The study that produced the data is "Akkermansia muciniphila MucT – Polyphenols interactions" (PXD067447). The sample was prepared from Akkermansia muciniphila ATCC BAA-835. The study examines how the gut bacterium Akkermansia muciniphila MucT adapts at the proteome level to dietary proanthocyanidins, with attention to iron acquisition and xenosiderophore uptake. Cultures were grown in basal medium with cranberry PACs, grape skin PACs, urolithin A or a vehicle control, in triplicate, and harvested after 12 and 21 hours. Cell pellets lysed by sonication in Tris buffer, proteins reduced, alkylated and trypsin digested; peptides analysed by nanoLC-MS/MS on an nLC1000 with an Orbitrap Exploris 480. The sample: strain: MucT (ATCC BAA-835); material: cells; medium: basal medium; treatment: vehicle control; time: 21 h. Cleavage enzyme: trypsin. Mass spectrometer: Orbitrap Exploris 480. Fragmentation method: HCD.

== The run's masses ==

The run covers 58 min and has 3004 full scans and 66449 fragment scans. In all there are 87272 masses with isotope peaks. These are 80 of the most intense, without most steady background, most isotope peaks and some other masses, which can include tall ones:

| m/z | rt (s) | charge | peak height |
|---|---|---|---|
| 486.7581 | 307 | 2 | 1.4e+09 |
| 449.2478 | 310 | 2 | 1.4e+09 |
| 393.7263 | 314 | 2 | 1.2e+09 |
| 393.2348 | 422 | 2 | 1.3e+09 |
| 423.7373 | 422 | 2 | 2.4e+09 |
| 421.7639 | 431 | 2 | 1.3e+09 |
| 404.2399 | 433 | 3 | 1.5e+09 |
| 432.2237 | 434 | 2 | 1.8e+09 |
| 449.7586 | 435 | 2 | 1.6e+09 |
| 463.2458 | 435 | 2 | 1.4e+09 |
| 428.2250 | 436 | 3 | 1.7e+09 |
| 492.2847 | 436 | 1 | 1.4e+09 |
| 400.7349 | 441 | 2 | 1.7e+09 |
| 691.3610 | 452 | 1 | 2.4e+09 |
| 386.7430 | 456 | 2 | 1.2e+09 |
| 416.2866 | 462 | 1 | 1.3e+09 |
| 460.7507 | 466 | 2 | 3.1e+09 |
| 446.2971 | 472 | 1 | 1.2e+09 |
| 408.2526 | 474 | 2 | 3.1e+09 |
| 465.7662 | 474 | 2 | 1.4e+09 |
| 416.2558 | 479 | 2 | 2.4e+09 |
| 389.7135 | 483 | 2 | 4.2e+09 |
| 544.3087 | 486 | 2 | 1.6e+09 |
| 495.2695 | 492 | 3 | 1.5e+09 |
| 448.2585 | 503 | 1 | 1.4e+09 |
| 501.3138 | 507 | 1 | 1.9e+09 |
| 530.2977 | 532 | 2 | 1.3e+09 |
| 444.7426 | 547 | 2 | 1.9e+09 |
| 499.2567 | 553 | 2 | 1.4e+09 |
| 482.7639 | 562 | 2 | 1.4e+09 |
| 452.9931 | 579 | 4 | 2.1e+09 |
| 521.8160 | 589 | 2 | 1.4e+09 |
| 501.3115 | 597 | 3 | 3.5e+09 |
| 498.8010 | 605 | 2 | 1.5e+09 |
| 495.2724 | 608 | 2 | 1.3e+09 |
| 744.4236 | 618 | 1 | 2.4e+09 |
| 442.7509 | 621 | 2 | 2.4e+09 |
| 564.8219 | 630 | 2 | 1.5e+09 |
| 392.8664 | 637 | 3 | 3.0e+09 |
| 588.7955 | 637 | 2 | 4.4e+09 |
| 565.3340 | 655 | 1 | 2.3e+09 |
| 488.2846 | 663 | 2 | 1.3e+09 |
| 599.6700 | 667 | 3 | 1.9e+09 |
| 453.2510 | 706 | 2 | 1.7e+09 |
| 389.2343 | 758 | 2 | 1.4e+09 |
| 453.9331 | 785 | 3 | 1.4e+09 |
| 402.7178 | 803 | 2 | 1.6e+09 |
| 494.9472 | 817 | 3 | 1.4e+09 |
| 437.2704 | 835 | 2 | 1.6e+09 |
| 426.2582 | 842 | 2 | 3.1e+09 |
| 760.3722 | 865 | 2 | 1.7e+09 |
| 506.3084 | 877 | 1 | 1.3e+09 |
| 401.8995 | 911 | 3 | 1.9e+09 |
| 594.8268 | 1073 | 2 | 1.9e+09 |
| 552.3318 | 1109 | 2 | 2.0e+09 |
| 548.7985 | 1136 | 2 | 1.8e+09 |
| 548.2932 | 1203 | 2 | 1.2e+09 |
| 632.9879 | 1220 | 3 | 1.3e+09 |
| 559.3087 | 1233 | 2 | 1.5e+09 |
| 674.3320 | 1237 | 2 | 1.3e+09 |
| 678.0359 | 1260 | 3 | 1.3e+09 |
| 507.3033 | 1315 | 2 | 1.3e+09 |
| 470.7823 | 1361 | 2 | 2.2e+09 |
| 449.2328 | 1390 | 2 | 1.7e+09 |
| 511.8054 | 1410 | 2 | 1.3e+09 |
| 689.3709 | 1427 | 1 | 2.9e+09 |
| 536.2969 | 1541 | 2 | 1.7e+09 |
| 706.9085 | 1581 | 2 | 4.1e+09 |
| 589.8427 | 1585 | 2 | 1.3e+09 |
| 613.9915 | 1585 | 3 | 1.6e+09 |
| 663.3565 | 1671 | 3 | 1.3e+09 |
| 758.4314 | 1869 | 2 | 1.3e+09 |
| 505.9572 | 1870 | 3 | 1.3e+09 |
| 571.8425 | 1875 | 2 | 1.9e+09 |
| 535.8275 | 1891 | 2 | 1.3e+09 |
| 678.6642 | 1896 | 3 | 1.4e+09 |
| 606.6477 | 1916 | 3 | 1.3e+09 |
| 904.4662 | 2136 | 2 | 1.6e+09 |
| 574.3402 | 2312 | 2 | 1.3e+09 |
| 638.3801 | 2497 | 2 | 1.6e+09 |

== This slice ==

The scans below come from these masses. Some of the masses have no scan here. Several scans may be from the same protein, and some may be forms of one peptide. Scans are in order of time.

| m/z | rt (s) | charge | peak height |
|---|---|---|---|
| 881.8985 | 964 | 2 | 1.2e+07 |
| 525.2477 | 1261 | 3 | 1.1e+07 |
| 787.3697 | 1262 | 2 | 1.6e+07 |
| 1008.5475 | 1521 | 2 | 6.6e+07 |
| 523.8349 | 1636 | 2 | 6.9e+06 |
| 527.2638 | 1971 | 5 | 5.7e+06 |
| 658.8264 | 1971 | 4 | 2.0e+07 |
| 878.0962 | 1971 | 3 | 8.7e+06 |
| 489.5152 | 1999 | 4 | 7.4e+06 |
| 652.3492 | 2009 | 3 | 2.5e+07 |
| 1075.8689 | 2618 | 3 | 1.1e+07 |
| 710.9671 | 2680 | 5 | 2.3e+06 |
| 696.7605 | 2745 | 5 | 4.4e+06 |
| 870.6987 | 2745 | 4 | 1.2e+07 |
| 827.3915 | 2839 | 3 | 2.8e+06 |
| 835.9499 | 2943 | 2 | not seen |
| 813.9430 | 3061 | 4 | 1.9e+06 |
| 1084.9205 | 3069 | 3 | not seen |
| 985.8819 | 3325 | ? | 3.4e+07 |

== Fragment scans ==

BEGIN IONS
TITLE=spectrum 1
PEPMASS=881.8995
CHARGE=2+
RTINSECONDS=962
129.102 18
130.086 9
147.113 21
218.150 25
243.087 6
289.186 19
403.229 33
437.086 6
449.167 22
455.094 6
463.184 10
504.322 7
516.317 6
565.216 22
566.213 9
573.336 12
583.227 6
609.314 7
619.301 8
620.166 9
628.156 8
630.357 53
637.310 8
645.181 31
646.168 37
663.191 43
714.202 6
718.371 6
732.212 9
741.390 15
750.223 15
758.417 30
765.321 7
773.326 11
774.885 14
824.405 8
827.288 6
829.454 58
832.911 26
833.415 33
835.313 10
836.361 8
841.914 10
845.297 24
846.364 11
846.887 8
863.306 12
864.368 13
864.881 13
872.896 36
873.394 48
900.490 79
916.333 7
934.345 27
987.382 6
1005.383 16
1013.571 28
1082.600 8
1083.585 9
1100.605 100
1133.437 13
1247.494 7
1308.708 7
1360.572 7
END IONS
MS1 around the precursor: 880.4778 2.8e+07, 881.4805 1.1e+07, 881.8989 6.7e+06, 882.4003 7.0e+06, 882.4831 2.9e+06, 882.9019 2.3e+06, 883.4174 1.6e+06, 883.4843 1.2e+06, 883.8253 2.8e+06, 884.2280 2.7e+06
Candidates, best first: no confident match

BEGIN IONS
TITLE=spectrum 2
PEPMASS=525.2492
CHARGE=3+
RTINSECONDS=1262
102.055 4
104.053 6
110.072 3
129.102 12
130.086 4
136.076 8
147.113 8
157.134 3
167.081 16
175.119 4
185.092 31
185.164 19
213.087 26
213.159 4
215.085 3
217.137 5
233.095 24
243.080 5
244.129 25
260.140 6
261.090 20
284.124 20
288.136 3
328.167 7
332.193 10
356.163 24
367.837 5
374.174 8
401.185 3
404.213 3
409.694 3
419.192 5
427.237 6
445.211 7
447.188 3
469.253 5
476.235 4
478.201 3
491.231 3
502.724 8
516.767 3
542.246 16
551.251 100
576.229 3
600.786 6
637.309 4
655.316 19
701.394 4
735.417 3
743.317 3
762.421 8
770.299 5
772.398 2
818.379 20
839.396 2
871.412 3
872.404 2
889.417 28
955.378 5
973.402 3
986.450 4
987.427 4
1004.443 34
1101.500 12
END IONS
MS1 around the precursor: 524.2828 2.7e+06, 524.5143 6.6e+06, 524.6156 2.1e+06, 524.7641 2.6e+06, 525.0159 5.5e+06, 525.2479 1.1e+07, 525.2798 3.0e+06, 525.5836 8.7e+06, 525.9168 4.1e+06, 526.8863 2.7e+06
Candidates, best first:
  EMLVPDAYEGHGQK | 99%
Protein: Dihydroorotase (pyrC, B2UP66)
Ions assigned: 147.113: y1; 332.193: y3; 469.253: y4; 655.316: y6; 818.379: y7; 409.694: y7^2; 889.417: y8; 445.211: y8^2; 1004.443: y9; 502.724: y9^2; 1101.500: y10; 551.251: y10^2; 600.786: y11^2; 261.090: b2; 374.174: b3; 129.102: y1-H2O; 130.086: y1-NH3; 637.309: y6-H2O; 871.412: y8-H2O; 542.246: y10-H2O^2; 243.080: b2-H2O; 356.163: b3-H2O; 102.055: a1; 233.095: a2; 185.092: int PD-CO; 185.164: int LV-CO; 213.087: int PD; 213.159: int LV; 284.124: int PDA; 447.188: int PDAY; 576.229: int PDAYE; 104.053: imm M; 110.072: imm H; 136.076: imm Y

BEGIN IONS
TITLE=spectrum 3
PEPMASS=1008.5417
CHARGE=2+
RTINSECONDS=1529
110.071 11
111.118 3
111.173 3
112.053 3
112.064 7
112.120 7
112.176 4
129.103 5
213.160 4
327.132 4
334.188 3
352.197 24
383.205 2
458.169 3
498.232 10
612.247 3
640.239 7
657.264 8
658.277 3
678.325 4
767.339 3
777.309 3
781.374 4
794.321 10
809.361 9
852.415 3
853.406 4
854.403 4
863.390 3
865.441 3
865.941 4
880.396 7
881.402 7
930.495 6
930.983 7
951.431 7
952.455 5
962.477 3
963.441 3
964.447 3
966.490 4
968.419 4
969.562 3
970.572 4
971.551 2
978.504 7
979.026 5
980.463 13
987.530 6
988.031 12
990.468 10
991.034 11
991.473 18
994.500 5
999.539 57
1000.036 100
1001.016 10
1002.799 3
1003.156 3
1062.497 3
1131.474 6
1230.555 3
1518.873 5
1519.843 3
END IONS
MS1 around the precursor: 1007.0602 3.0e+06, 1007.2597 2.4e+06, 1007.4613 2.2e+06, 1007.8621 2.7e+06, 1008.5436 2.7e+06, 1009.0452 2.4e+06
Candidates, best first:
  RPEDREALLQAALSGHPR | 60%
Protein: Dihydroorotase (pyrC, B2UP66), if the peptide is right
Ions assigned: 1518.873: y14; 930.495: y17^2; 383.205: b3; 498.232: b4; 999.539: p-H2O^2; 1000.036: p-NH3^2; 110.071: imm H

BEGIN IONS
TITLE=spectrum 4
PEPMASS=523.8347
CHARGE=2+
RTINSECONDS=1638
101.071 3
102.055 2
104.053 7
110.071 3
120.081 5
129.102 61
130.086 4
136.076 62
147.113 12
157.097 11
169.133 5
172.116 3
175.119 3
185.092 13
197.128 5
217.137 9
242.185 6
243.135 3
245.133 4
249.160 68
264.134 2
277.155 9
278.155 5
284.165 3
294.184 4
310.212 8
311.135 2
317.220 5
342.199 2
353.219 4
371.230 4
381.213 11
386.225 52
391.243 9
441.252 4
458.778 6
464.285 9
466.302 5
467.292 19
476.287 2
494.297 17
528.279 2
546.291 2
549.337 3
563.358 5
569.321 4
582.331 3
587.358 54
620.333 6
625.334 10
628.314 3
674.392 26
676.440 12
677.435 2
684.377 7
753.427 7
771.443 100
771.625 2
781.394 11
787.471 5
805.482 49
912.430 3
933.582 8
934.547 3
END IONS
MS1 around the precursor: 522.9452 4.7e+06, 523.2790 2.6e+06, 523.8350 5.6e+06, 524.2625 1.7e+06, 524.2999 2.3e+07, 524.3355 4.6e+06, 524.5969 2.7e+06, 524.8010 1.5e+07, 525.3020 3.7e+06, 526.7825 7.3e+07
Candidates, best first:
  LKELVFGIK | 99%
Protein: Dihydroorotase (pyrC, B2UP66)
Ions assigned: 147.113: y1; 317.220: y3; 464.285: y4; 563.358: y5; 676.440: y6; 805.482: y7; 933.582: y8; 467.292: y8^2; 242.185: b2; 371.230: b3; 787.471: b7; 129.102: y1-H2O; 130.086: y1-NH3; 458.778: y8-NH3^2; 353.219: b3-H2O; 466.302: b4-H2O; 102.055: imm E; 120.081: imm F

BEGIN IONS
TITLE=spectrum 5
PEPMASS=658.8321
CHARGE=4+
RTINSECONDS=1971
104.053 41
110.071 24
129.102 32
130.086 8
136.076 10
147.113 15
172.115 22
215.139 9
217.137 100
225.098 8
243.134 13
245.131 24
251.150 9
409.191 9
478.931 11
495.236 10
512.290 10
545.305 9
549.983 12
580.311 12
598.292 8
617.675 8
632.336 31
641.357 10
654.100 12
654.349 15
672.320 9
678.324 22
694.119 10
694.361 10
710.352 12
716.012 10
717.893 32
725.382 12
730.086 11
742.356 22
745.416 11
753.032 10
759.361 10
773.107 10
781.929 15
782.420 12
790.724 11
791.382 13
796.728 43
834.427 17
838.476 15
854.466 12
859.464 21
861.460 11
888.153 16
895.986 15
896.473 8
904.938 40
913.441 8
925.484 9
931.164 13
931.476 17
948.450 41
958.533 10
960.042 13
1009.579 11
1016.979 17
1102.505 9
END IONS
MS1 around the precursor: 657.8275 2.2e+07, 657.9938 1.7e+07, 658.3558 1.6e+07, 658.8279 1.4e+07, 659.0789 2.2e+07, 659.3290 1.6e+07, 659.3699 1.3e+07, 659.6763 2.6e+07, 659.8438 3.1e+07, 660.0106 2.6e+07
Candidates, best first:
  MILELHSPLDMHLHLRDGDMMK | 90%
Protein: Dihydroorotase (pyrC, B2UP66)
Ions assigned: 147.113: y1; 409.191: y3; 1102.505: y9; 742.356: y12^2; 495.236: y12^3; 904.938: y15^2; 948.450: y16^2; 1016.979: y17^2; 678.324: y17^3; 716.012: y18^3; 796.728: y20^3; 245.131: b2; 834.427: b14^2; 129.102: y1-H2O; 130.086: y1-NH3; 217.137: a2; 215.139: int LE-CO; 225.098: int HS; 243.134: int LE; 251.150: int LH; 104.053: imm M; 110.071: imm H
Probably mixed in: KGFNNTRFQDKILIVNLSQLER (4+, m/z 659.12): 545.305: y4; 632.336: y5; 745.416: y6; 859.464: y7; 958.533: y8

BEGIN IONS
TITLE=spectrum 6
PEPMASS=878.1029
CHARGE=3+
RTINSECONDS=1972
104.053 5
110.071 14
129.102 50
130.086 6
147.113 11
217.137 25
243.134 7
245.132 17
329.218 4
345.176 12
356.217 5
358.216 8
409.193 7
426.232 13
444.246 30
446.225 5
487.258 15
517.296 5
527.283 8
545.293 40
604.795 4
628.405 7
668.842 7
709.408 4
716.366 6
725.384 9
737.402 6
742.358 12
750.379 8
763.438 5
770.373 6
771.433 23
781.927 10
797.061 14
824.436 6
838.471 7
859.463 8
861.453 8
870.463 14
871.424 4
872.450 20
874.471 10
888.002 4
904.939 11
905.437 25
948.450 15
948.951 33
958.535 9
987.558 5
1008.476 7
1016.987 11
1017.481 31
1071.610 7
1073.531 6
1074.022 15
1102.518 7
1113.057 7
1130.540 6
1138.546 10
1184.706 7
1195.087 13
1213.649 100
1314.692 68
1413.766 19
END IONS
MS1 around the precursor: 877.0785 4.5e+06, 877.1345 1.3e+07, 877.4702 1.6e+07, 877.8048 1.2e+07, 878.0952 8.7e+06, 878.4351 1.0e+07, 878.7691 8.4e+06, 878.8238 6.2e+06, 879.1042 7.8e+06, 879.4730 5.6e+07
Same neutral mass as scan 5, at another charge and at about the same time. Recurring here: scan 5's b2, y1, y3, y9, y12^2, y15^2, y16^2 and y17^2.
Candidates, best first:
  MILELHSPLDMHLHLRDGDMMK | 90%
Protein: Dihydroorotase (pyrC, B2UP66)
Ions assigned: 147.113: y1; 409.193: y3; 1102.518: y9; 742.358: y12^2; 904.939: y15^2; 948.450: y16^2; 1016.987: y17^2; 1073.531: y18^2; 245.132: b2; 358.216: b3; 487.258: b4; 737.402: b6; 824.436: b7; 129.102: y1-H2O; 130.086: y1-NH3; 1008.476: y17-NH3^2; 217.137: a2; 709.408: a6; 356.217: int ILE; 104.053: imm M; 110.071: imm H
Probably mixed in: KGFNNTRFQDKILIVNLSQLER (3+, m/z 878.49): 859.463: y7; 958.535: y8; 1071.610: y9; 1184.706: y10

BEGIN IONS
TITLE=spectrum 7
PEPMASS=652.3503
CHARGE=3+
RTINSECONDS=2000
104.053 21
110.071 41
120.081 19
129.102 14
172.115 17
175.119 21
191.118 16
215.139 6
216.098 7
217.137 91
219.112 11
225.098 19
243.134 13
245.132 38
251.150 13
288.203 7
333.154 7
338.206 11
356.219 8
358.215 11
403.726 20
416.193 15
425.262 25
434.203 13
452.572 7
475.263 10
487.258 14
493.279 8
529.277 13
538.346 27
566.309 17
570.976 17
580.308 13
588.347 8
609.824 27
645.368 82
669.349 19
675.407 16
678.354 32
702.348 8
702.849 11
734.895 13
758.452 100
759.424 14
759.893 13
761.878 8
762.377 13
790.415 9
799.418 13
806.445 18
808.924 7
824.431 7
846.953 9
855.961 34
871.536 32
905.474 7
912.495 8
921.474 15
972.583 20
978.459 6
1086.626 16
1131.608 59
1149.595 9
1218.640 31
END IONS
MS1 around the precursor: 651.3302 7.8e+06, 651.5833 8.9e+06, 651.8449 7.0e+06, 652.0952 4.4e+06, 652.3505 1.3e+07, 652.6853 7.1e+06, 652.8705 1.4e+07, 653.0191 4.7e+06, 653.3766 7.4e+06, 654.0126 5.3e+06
Compared with scan 6, this peptide measures about 677.26 Da lighter. Recurring here: scan 6's b2, b3, b4 and b7. Shifted by that mass, divided by the ion's charge: that scan's y9 to 425.262 (y3 here), y12^2 to 403.726 (y6^2 here), y15^2 to 566.309 (y9^2 here), y16^2 to 609.824 (y10^2 here), y17^2 to 678.354 (y11^2 here).
Candidates, best first:
  MILELHSPLDMHLHLR | 99%
Protein: Dihydroorotase (pyrC, B2UP66)
Ions assigned: 175.119: y1; 288.203: y2; 425.262: y3; 538.346: y4; 675.407: y5; 338.206: y5^2; 806.445: y6; 403.726: y6^2; 1131.608: y9; 566.309: y9^2; 1218.640: y10; 609.824: y10^2; 678.354: y11^2; 734.895: y12^2; 799.418: y13^2; 855.961: y14^2; 570.976: y14^3; 912.495: y15^2; 245.132: b2; 358.215: b3; 487.258: b4; 824.431: b7; 1149.595: b10; 669.349: y11-H2O^2; 790.415: y13-H2O^2; 846.953: y14-H2O^2; 217.137: a2; 215.139: int LE-CO; 225.098: int HS; 243.134: int LE; 251.150: int LH; 356.219: int ILE; 493.279: int LELH; 104.053: imm M; 110.071: imm H
Probably mixed in: AFNTLIGLNSVR (2+, m/z 652.87): 219.112: b2; 333.154: b3; 434.203: b4; 475.263: y4; 588.347: y5; 645.368: y6; 758.452: y7; 871.536: y8; 972.583: y9; 1086.626: y10

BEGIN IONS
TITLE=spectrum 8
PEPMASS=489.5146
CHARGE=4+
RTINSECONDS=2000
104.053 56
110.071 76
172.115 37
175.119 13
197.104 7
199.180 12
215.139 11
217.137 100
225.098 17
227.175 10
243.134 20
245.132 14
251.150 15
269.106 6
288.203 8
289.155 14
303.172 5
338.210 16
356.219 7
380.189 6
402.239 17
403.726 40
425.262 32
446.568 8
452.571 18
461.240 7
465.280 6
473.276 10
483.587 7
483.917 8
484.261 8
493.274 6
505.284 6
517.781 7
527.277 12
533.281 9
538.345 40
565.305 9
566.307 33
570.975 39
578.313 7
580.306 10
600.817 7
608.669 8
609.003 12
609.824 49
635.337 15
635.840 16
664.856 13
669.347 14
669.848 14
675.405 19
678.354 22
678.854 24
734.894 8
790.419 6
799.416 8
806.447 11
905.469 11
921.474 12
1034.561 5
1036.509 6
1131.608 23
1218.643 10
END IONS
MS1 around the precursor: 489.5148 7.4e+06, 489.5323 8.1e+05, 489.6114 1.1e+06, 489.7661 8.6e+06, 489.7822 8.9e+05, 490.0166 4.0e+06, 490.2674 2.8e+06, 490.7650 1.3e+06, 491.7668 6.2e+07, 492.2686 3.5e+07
The same neutral mass as scan 7, at another charge and at about the same time. Recurring here: scan 7's y9, y9^2, y10, y10^2, y11^2, y12^2, y13^2 and y14^3.
Candidates, best first:
  MILELHSPLDMHLHLR | 99%
Protein: Dihydroorotase (pyrC, B2UP66)
Ions assigned: 175.119: y1; 288.203: y2; 425.262: y3; 538.345: y4; 675.405: y5; 806.447: y6; 403.726: y6^2; 1131.608: y9; 566.307: y9^2; 1218.643: y10; 609.824: y10^2; 678.354: y11^2; 452.571: y11^3; 734.894: y12^2; 799.416: y13^2; 533.281: y13^3; 570.975: y14^3; 608.669: y15^3; 245.132: b2; 1034.561: b9; 600.817: y10-H2O^2; 669.347: y11-H2O^2; 790.419: y13-H2O^2; 217.137: a2; 197.104: int HS-CO; 199.180: int IL-CO; 215.139: int LE-CO; 225.098: int HS; 227.175: int IL; 243.134: int LE; 251.150: int LH; 269.106: int MH; 356.219: int ILE; 380.189: int ELH; 493.274: int LELH; 104.053: imm M; 110.071: imm H; 609.003: y15^3+i; 669.848: y11-H2O^2+i; 678.854: y11^2+i

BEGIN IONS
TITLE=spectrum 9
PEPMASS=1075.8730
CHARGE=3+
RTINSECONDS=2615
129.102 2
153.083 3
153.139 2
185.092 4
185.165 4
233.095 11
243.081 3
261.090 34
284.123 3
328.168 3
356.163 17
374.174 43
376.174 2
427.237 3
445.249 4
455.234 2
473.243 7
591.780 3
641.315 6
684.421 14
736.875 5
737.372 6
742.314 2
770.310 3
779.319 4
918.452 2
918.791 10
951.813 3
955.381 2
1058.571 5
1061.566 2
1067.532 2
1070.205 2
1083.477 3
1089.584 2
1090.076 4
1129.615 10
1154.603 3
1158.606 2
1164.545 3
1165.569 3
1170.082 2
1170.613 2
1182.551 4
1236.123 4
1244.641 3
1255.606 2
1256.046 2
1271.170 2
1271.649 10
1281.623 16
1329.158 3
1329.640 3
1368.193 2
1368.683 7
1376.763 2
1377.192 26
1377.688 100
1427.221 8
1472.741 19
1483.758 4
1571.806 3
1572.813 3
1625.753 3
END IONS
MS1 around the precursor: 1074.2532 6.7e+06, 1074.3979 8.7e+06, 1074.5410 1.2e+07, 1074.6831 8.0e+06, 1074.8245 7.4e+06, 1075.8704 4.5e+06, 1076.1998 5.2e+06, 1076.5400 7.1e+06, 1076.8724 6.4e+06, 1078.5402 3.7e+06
Against scan 2, the neutral mass is about 1651.87 Da heavier. Recurring here: that scan's b2 and b3. Shifted by that mass, divided by the ion's charge: scan 2's y10^2 to 1377.192 (y25^2 here).
Candidates, best first:
  EMLVPDAYEGHGQKVVPMDAGCTIPWRLI | 90%
Protein: Dihydroorotase (pyrC, B2UP66)
Ions assigned: 684.421: y5; 1058.571: y9; 1129.615: y10; 1244.641: y11; 1472.741: y13; 736.875: y13^2; 1571.806: y14; 1089.584: y20^2; 1377.192: y25^2; 261.090: b2; 374.174: b3; 473.243: b4; 1368.193: y25-H2O^2; 1368.683: y25-NH3^2; 243.081: b2-H2O; 356.163: b3-H2O; 455.234: b4-H2O; 233.095: a2; 445.249: a4; 1070.205: p-NH3^3; 284.123: int PDA; 328.168: int VPM; 427.237: int VVPM; 737.372: y13^2+i; 1090.076: y20^2+i; 1572.813: y14+i

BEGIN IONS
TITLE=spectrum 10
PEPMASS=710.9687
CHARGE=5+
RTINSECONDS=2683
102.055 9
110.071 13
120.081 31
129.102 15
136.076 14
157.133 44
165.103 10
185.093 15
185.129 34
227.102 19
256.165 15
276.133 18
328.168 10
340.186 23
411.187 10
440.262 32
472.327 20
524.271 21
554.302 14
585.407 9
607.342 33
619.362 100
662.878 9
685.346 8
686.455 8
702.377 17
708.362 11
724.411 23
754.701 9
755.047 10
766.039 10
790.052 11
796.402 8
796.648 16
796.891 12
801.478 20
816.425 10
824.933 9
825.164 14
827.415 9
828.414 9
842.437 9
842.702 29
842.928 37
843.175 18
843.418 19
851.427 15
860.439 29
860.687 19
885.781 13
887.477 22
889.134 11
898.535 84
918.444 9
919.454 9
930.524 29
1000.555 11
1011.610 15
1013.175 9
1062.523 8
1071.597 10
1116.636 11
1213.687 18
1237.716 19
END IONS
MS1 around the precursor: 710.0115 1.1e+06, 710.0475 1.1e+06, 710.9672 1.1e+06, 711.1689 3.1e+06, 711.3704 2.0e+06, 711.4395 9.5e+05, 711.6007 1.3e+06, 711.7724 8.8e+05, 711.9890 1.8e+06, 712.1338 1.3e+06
Candidates, best first:
  LAALFDEHGALDRLQGFVSGHAC(+71.04)ALYGLNPPAR | 30%
Protein: Dihydroorotase (pyrC, B2UP66), if the peptide is right
Ions assigned: 440.262: y4; 554.302: y5; 724.411: y7; 887.477: y8; 1000.555: y9; 1071.597: y10; 185.129: b2; 256.165: b3; 827.415: b23^3; 919.454: b17-NH3^2; 157.133: a2; 102.055: imm E; 110.071: imm H; 120.081: imm F; 136.076: imm Y

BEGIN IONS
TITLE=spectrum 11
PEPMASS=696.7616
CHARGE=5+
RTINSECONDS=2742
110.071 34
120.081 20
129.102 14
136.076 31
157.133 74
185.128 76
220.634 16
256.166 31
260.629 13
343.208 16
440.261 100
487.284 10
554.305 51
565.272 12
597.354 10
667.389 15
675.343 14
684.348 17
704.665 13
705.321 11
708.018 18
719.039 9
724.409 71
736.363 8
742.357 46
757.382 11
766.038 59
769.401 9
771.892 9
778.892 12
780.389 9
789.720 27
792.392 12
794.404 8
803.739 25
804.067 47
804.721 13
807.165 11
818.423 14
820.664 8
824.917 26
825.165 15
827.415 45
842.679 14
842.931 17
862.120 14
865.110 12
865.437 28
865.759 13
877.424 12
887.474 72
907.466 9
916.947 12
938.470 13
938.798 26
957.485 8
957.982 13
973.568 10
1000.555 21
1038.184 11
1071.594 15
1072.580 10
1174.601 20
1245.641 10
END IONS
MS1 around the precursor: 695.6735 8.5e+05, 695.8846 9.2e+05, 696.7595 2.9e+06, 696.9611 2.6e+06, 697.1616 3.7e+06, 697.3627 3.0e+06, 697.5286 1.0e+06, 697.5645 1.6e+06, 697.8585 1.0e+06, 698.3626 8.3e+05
Candidates, best first:
  LAALFDEHGALDRLQGFVSGHACALYGLNPPAR | 90%
Protein: Dihydroorotase (pyrC, B2UP66)
Ions assigned: 343.208: y3; 440.261: y4; 220.634: y4^2; 554.305: y5; 667.389: y6; 724.409: y7; 887.474: y8; 1000.555: y9; 1071.594: y10; 1174.601: y11; 1245.641: y12; 907.466: y26^3; 185.128: b2; 256.166: b3; 769.401: b22^3; 803.739: b23^3; 827.415: b24^3; 865.110: b25^3; 938.470: b27^3; 157.133: a2; 110.071: imm H; 120.081: imm F; 136.076: imm Y; 804.067: b23^3+i; 865.437: b25^3+i; 938.798: b27^3+i

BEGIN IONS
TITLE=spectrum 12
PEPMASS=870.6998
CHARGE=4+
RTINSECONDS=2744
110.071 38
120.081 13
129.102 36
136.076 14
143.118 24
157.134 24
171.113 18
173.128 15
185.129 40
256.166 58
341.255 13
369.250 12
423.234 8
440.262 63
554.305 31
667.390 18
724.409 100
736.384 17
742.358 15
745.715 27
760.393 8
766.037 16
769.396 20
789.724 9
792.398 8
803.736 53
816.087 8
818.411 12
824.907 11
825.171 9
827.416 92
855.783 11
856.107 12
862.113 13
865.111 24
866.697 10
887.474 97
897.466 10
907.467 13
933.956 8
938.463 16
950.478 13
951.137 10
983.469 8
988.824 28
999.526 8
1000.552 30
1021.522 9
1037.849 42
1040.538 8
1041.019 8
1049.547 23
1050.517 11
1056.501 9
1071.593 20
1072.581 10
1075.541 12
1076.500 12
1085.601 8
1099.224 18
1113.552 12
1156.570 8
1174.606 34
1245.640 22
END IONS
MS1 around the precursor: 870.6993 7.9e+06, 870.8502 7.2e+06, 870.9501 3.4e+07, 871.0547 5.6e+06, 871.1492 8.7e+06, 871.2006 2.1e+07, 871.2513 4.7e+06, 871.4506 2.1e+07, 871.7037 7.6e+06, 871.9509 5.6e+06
Same neutral mass as scan 11, in a different charge state and at about the same time. Recurring here: scan 11's y6, y7, y8, y9, y10, y11, y12 and y26^3.
Candidates, best first:
  LAALFDEHGALDRLQGFVSGHACALYGLNPPAR | 99%
Protein: Dihydroorotase (pyrC, B2UP66)
Ions assigned: 440.262: y4; 554.305: y5; 667.390: y6; 724.409: y7; 887.474: y8; 1000.552: y9; 1071.593: y10; 1174.606: y11; 1245.640: y12; 907.467: y26^3; 950.478: y27^3; 988.824: y28^3; 1037.849: y29^3; 1075.541: y30^3; 1099.224: y31^3; 185.129: b2; 256.166: b3; 369.250: b4; 760.393: b7; 1049.547: b20^2; 745.715: b21^3; 769.396: b22^3; 803.736: b23^3; 827.416: b24^3; 865.111: b25^3; 938.463: b27^3; 423.234: y4-NH3; 1040.538: b20-H2O^2; 1041.019: b20-NH3^2; 157.134: a2; 341.255: a4; 143.118: int GL-CO; 171.113: int GL; 110.071: imm H; 120.081: imm F; 136.076: imm Y

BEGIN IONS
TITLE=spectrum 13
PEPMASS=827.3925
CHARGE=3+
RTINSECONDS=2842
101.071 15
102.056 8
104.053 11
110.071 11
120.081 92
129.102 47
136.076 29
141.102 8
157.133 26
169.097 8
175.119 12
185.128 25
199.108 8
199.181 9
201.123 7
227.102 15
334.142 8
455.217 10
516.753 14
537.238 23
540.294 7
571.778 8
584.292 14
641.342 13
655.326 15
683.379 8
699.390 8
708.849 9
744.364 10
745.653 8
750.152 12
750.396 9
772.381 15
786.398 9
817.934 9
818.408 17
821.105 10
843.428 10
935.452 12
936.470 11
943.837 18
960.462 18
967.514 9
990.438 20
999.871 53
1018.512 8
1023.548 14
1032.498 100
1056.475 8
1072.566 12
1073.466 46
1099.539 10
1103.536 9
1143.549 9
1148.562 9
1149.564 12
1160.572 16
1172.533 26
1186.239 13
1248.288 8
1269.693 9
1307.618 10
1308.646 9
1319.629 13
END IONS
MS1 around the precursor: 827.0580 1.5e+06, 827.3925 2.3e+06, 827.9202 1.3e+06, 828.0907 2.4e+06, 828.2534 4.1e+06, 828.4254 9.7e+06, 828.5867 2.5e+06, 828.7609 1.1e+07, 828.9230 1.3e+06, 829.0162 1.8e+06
Candidates, best first:
  QRVLDACGDDVFQPYMTAFFR isolated at M+1 | 99%
Protein: Dihydroorotase (pyrC, B2UP66)
Ions assigned: 175.119: y1; 540.294: y4; 641.342: y5; 772.381: y6; 935.452: y7; 1032.498: y8; 516.753: y8^2; 1160.572: y9; 1307.618: y10; 683.379: b6; 786.398: b7; 843.428: b8; 1073.466: b10; 537.238: b10^2; 1172.533: b11; 1319.629: b12; 1143.549: y9-NH3; 571.778: y9-H2O^2; 101.071: a1; 104.053: imm M; 120.081: imm F; 136.076: imm Y

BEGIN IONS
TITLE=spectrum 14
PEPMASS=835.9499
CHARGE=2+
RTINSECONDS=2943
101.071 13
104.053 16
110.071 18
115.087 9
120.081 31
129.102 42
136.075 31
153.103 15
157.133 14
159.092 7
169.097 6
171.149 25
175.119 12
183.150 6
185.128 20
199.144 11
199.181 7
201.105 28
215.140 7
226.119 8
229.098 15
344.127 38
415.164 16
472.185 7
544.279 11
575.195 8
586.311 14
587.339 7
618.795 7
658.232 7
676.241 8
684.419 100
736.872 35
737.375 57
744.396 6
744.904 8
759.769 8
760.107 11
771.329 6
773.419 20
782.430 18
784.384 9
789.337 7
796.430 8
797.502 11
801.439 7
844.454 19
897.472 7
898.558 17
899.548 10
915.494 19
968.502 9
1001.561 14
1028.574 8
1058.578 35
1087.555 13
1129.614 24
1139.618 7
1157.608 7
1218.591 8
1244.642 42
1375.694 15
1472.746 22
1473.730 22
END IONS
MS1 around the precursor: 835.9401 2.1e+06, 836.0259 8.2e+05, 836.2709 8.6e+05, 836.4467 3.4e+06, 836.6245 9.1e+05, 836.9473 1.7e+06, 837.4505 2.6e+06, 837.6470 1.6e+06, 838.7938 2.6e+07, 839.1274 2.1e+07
Relative to scan 9, the neutral mass is about 1554.71 Da lighter. Recurring here: scan 9's y5, y9, y10, y11, y13 and y13^2.
Candidates, best first:
  VVPMDAGCTIPWRLI | 90%
Protein: Dihydroorotase (pyrC, B2UP66)
Ions assigned: 684.419: y5; 797.502: y6; 898.558: y7; 1001.561: y8; 1058.578: y9; 1129.614: y10; 1244.642: y11; 1375.694: y12; 1472.746: y13; 736.872: y13^2; 199.144: b2; 171.149: a2; 344.127: int PMD; 415.164: int PMDA; 472.185: int PMDAG; 575.195: int PMDAGC; 104.053: imm M; 159.092: imm W; 737.375: y13^2+i

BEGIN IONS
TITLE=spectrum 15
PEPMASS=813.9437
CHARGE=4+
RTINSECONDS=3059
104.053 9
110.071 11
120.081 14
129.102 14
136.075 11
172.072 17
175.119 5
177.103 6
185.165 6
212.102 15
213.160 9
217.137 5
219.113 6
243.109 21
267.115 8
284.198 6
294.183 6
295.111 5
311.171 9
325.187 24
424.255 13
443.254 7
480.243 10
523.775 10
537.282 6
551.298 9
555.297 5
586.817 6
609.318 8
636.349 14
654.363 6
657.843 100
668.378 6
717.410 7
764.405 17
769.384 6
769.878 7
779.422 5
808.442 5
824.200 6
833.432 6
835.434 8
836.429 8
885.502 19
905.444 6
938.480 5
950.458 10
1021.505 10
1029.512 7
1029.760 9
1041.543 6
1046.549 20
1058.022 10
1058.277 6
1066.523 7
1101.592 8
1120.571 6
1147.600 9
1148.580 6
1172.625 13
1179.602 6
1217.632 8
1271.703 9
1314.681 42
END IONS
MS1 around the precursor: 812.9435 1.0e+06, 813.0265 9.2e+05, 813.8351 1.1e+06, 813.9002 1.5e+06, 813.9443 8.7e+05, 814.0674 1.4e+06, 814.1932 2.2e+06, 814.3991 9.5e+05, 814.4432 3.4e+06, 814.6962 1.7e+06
Candidates, best first:
  LVAPLSSASFAGAVIMPNLVPPVADAGAVQAYR | 90%
Protein: Dihydroorotase (pyrC, B2UP66)
Ions assigned: 175.119: y1; 537.282: y4; 636.349: y5; 764.405: y7; 835.434: y8; 950.458: y9; 1021.505: y10; 1120.571: y11; 1217.632: y12; 609.318: y12^2; 1314.681: y13; 657.843: y13^2; 213.160: b2; 284.198: b3; 1101.592: b12; 1172.625: b13; 1271.703: b14; 185.165: a2; 212.102: int PN; 219.113: int FA; 294.183: int VPP; 325.187: int PNL; 424.255: int PNLV; 480.243: int PPVAD; 104.053: imm M; 120.081: imm F; 136.075: imm Y

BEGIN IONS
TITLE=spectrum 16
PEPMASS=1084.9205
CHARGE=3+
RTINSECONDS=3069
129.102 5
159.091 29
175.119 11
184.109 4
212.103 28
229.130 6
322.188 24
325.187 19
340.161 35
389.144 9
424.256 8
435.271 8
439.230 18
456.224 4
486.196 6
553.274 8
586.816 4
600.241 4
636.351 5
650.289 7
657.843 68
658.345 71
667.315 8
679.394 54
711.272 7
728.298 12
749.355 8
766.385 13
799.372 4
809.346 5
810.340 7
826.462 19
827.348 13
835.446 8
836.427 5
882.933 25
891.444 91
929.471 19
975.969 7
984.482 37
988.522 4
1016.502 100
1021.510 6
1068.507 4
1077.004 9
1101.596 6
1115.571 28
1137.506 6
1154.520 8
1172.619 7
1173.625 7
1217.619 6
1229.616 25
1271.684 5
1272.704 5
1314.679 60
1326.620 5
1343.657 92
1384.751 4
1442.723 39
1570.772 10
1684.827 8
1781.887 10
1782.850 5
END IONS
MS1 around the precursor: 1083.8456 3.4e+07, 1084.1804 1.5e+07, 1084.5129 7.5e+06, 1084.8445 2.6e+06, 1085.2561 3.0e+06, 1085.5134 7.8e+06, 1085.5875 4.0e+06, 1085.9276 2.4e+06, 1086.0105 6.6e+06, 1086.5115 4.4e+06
The same neutral mass as scan 15, at another charge and at about the same time. Recurring here: that scan's b14, y1, y5, y8, y10, y12, y13 and y13^2.
Candidates, best first:
  LVAPLSSASFAGAVIMPNLVPPVADAGAVQAYR | 90%
Protein: Dihydroorotase (pyrC, B2UP66)
Ions assigned: 175.119: y1; 636.351: y5; 835.446: y8; 1021.510: y10; 1217.619: y12; 1314.679: y13; 657.843: y13^2; 826.462: b9; 1101.596: b12; 1172.619: b13; 1271.684: b14; 658.345: y13^2+i; 1173.625: b13+i
Probably mixed in: SDWPNQVNNVSCFPFIFR (2+, m/z 1085.51): 322.188: y2; 389.144: b3; 435.271: y3; 486.196: b4; 600.241: b5; 679.394: y5; 728.298: b6; 929.471: y7; 1016.502: y8; 1115.571: y9; 1154.520: b10; 1229.616: y10; 1343.657: y11; 1442.723: y12; 1570.772: y13; 1684.827: y14; 1781.887: y15

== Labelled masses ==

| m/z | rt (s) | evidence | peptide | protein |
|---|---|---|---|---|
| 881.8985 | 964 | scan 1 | not assigned | - |
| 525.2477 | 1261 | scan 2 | EMLVPDAYEGHGQK | pyrC |
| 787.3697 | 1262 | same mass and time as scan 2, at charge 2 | EMLVPDAYEGHGQK | pyrC |
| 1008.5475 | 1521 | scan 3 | RPEDREALLQAALSGHPR (uncertain) | pyrC, if the peptide is right |
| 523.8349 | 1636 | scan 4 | LKELVFGIK | pyrC |
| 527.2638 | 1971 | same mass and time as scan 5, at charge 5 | MILELHSPLDMHLHLRDGDMMK | pyrC |
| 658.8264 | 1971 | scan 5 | MILELHSPLDMHLHLRDGDMMK | pyrC |
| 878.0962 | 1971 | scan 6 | MILELHSPLDMHLHLRDGDMMK | pyrC |
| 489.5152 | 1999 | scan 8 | MILELHSPLDMHLHLR | pyrC |
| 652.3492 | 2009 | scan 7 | MILELHSPLDMHLHLR | pyrC |
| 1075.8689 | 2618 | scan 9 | EMLVPDAYEGHGQKVVPMDAGCTIPWRLI | pyrC |
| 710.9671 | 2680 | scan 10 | LAALFDEHGALDRLQGFVSGHAC(+71.04)ALYGLNPPAR (only a guess) | pyrC, if the peptide is right |
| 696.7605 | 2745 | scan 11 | LAALFDEHGALDRLQGFVSGHACALYGLNPPAR | pyrC |
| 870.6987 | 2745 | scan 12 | LAALFDEHGALDRLQGFVSGHACALYGLNPPAR | pyrC |
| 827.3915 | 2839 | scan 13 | QRVLDACGDDVFQPYMTAFFR isolated at M+1 | pyrC |
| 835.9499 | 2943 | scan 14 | VVPMDAGCTIPWRLI | pyrC |
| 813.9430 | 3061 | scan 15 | LVAPLSSASFAGAVIMPNLVPPVADAGAVQAYR | pyrC |
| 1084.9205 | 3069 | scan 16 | LVAPLSSASFAGAVIMPNLVPPVADAGAVQAYR | pyrC |
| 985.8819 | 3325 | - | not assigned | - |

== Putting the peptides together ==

- Scans 2, 4, 5, 6, 7, 8, 9, 11, 12, 13, 14, 15 and 16: 9 peptides of Dihydroorotase (pyrC, B2UP66). These scans cover residues 1-76, 86-94, 265-297 and 305-333 of its 333 residues. Scans 3 and 10 may belong here too.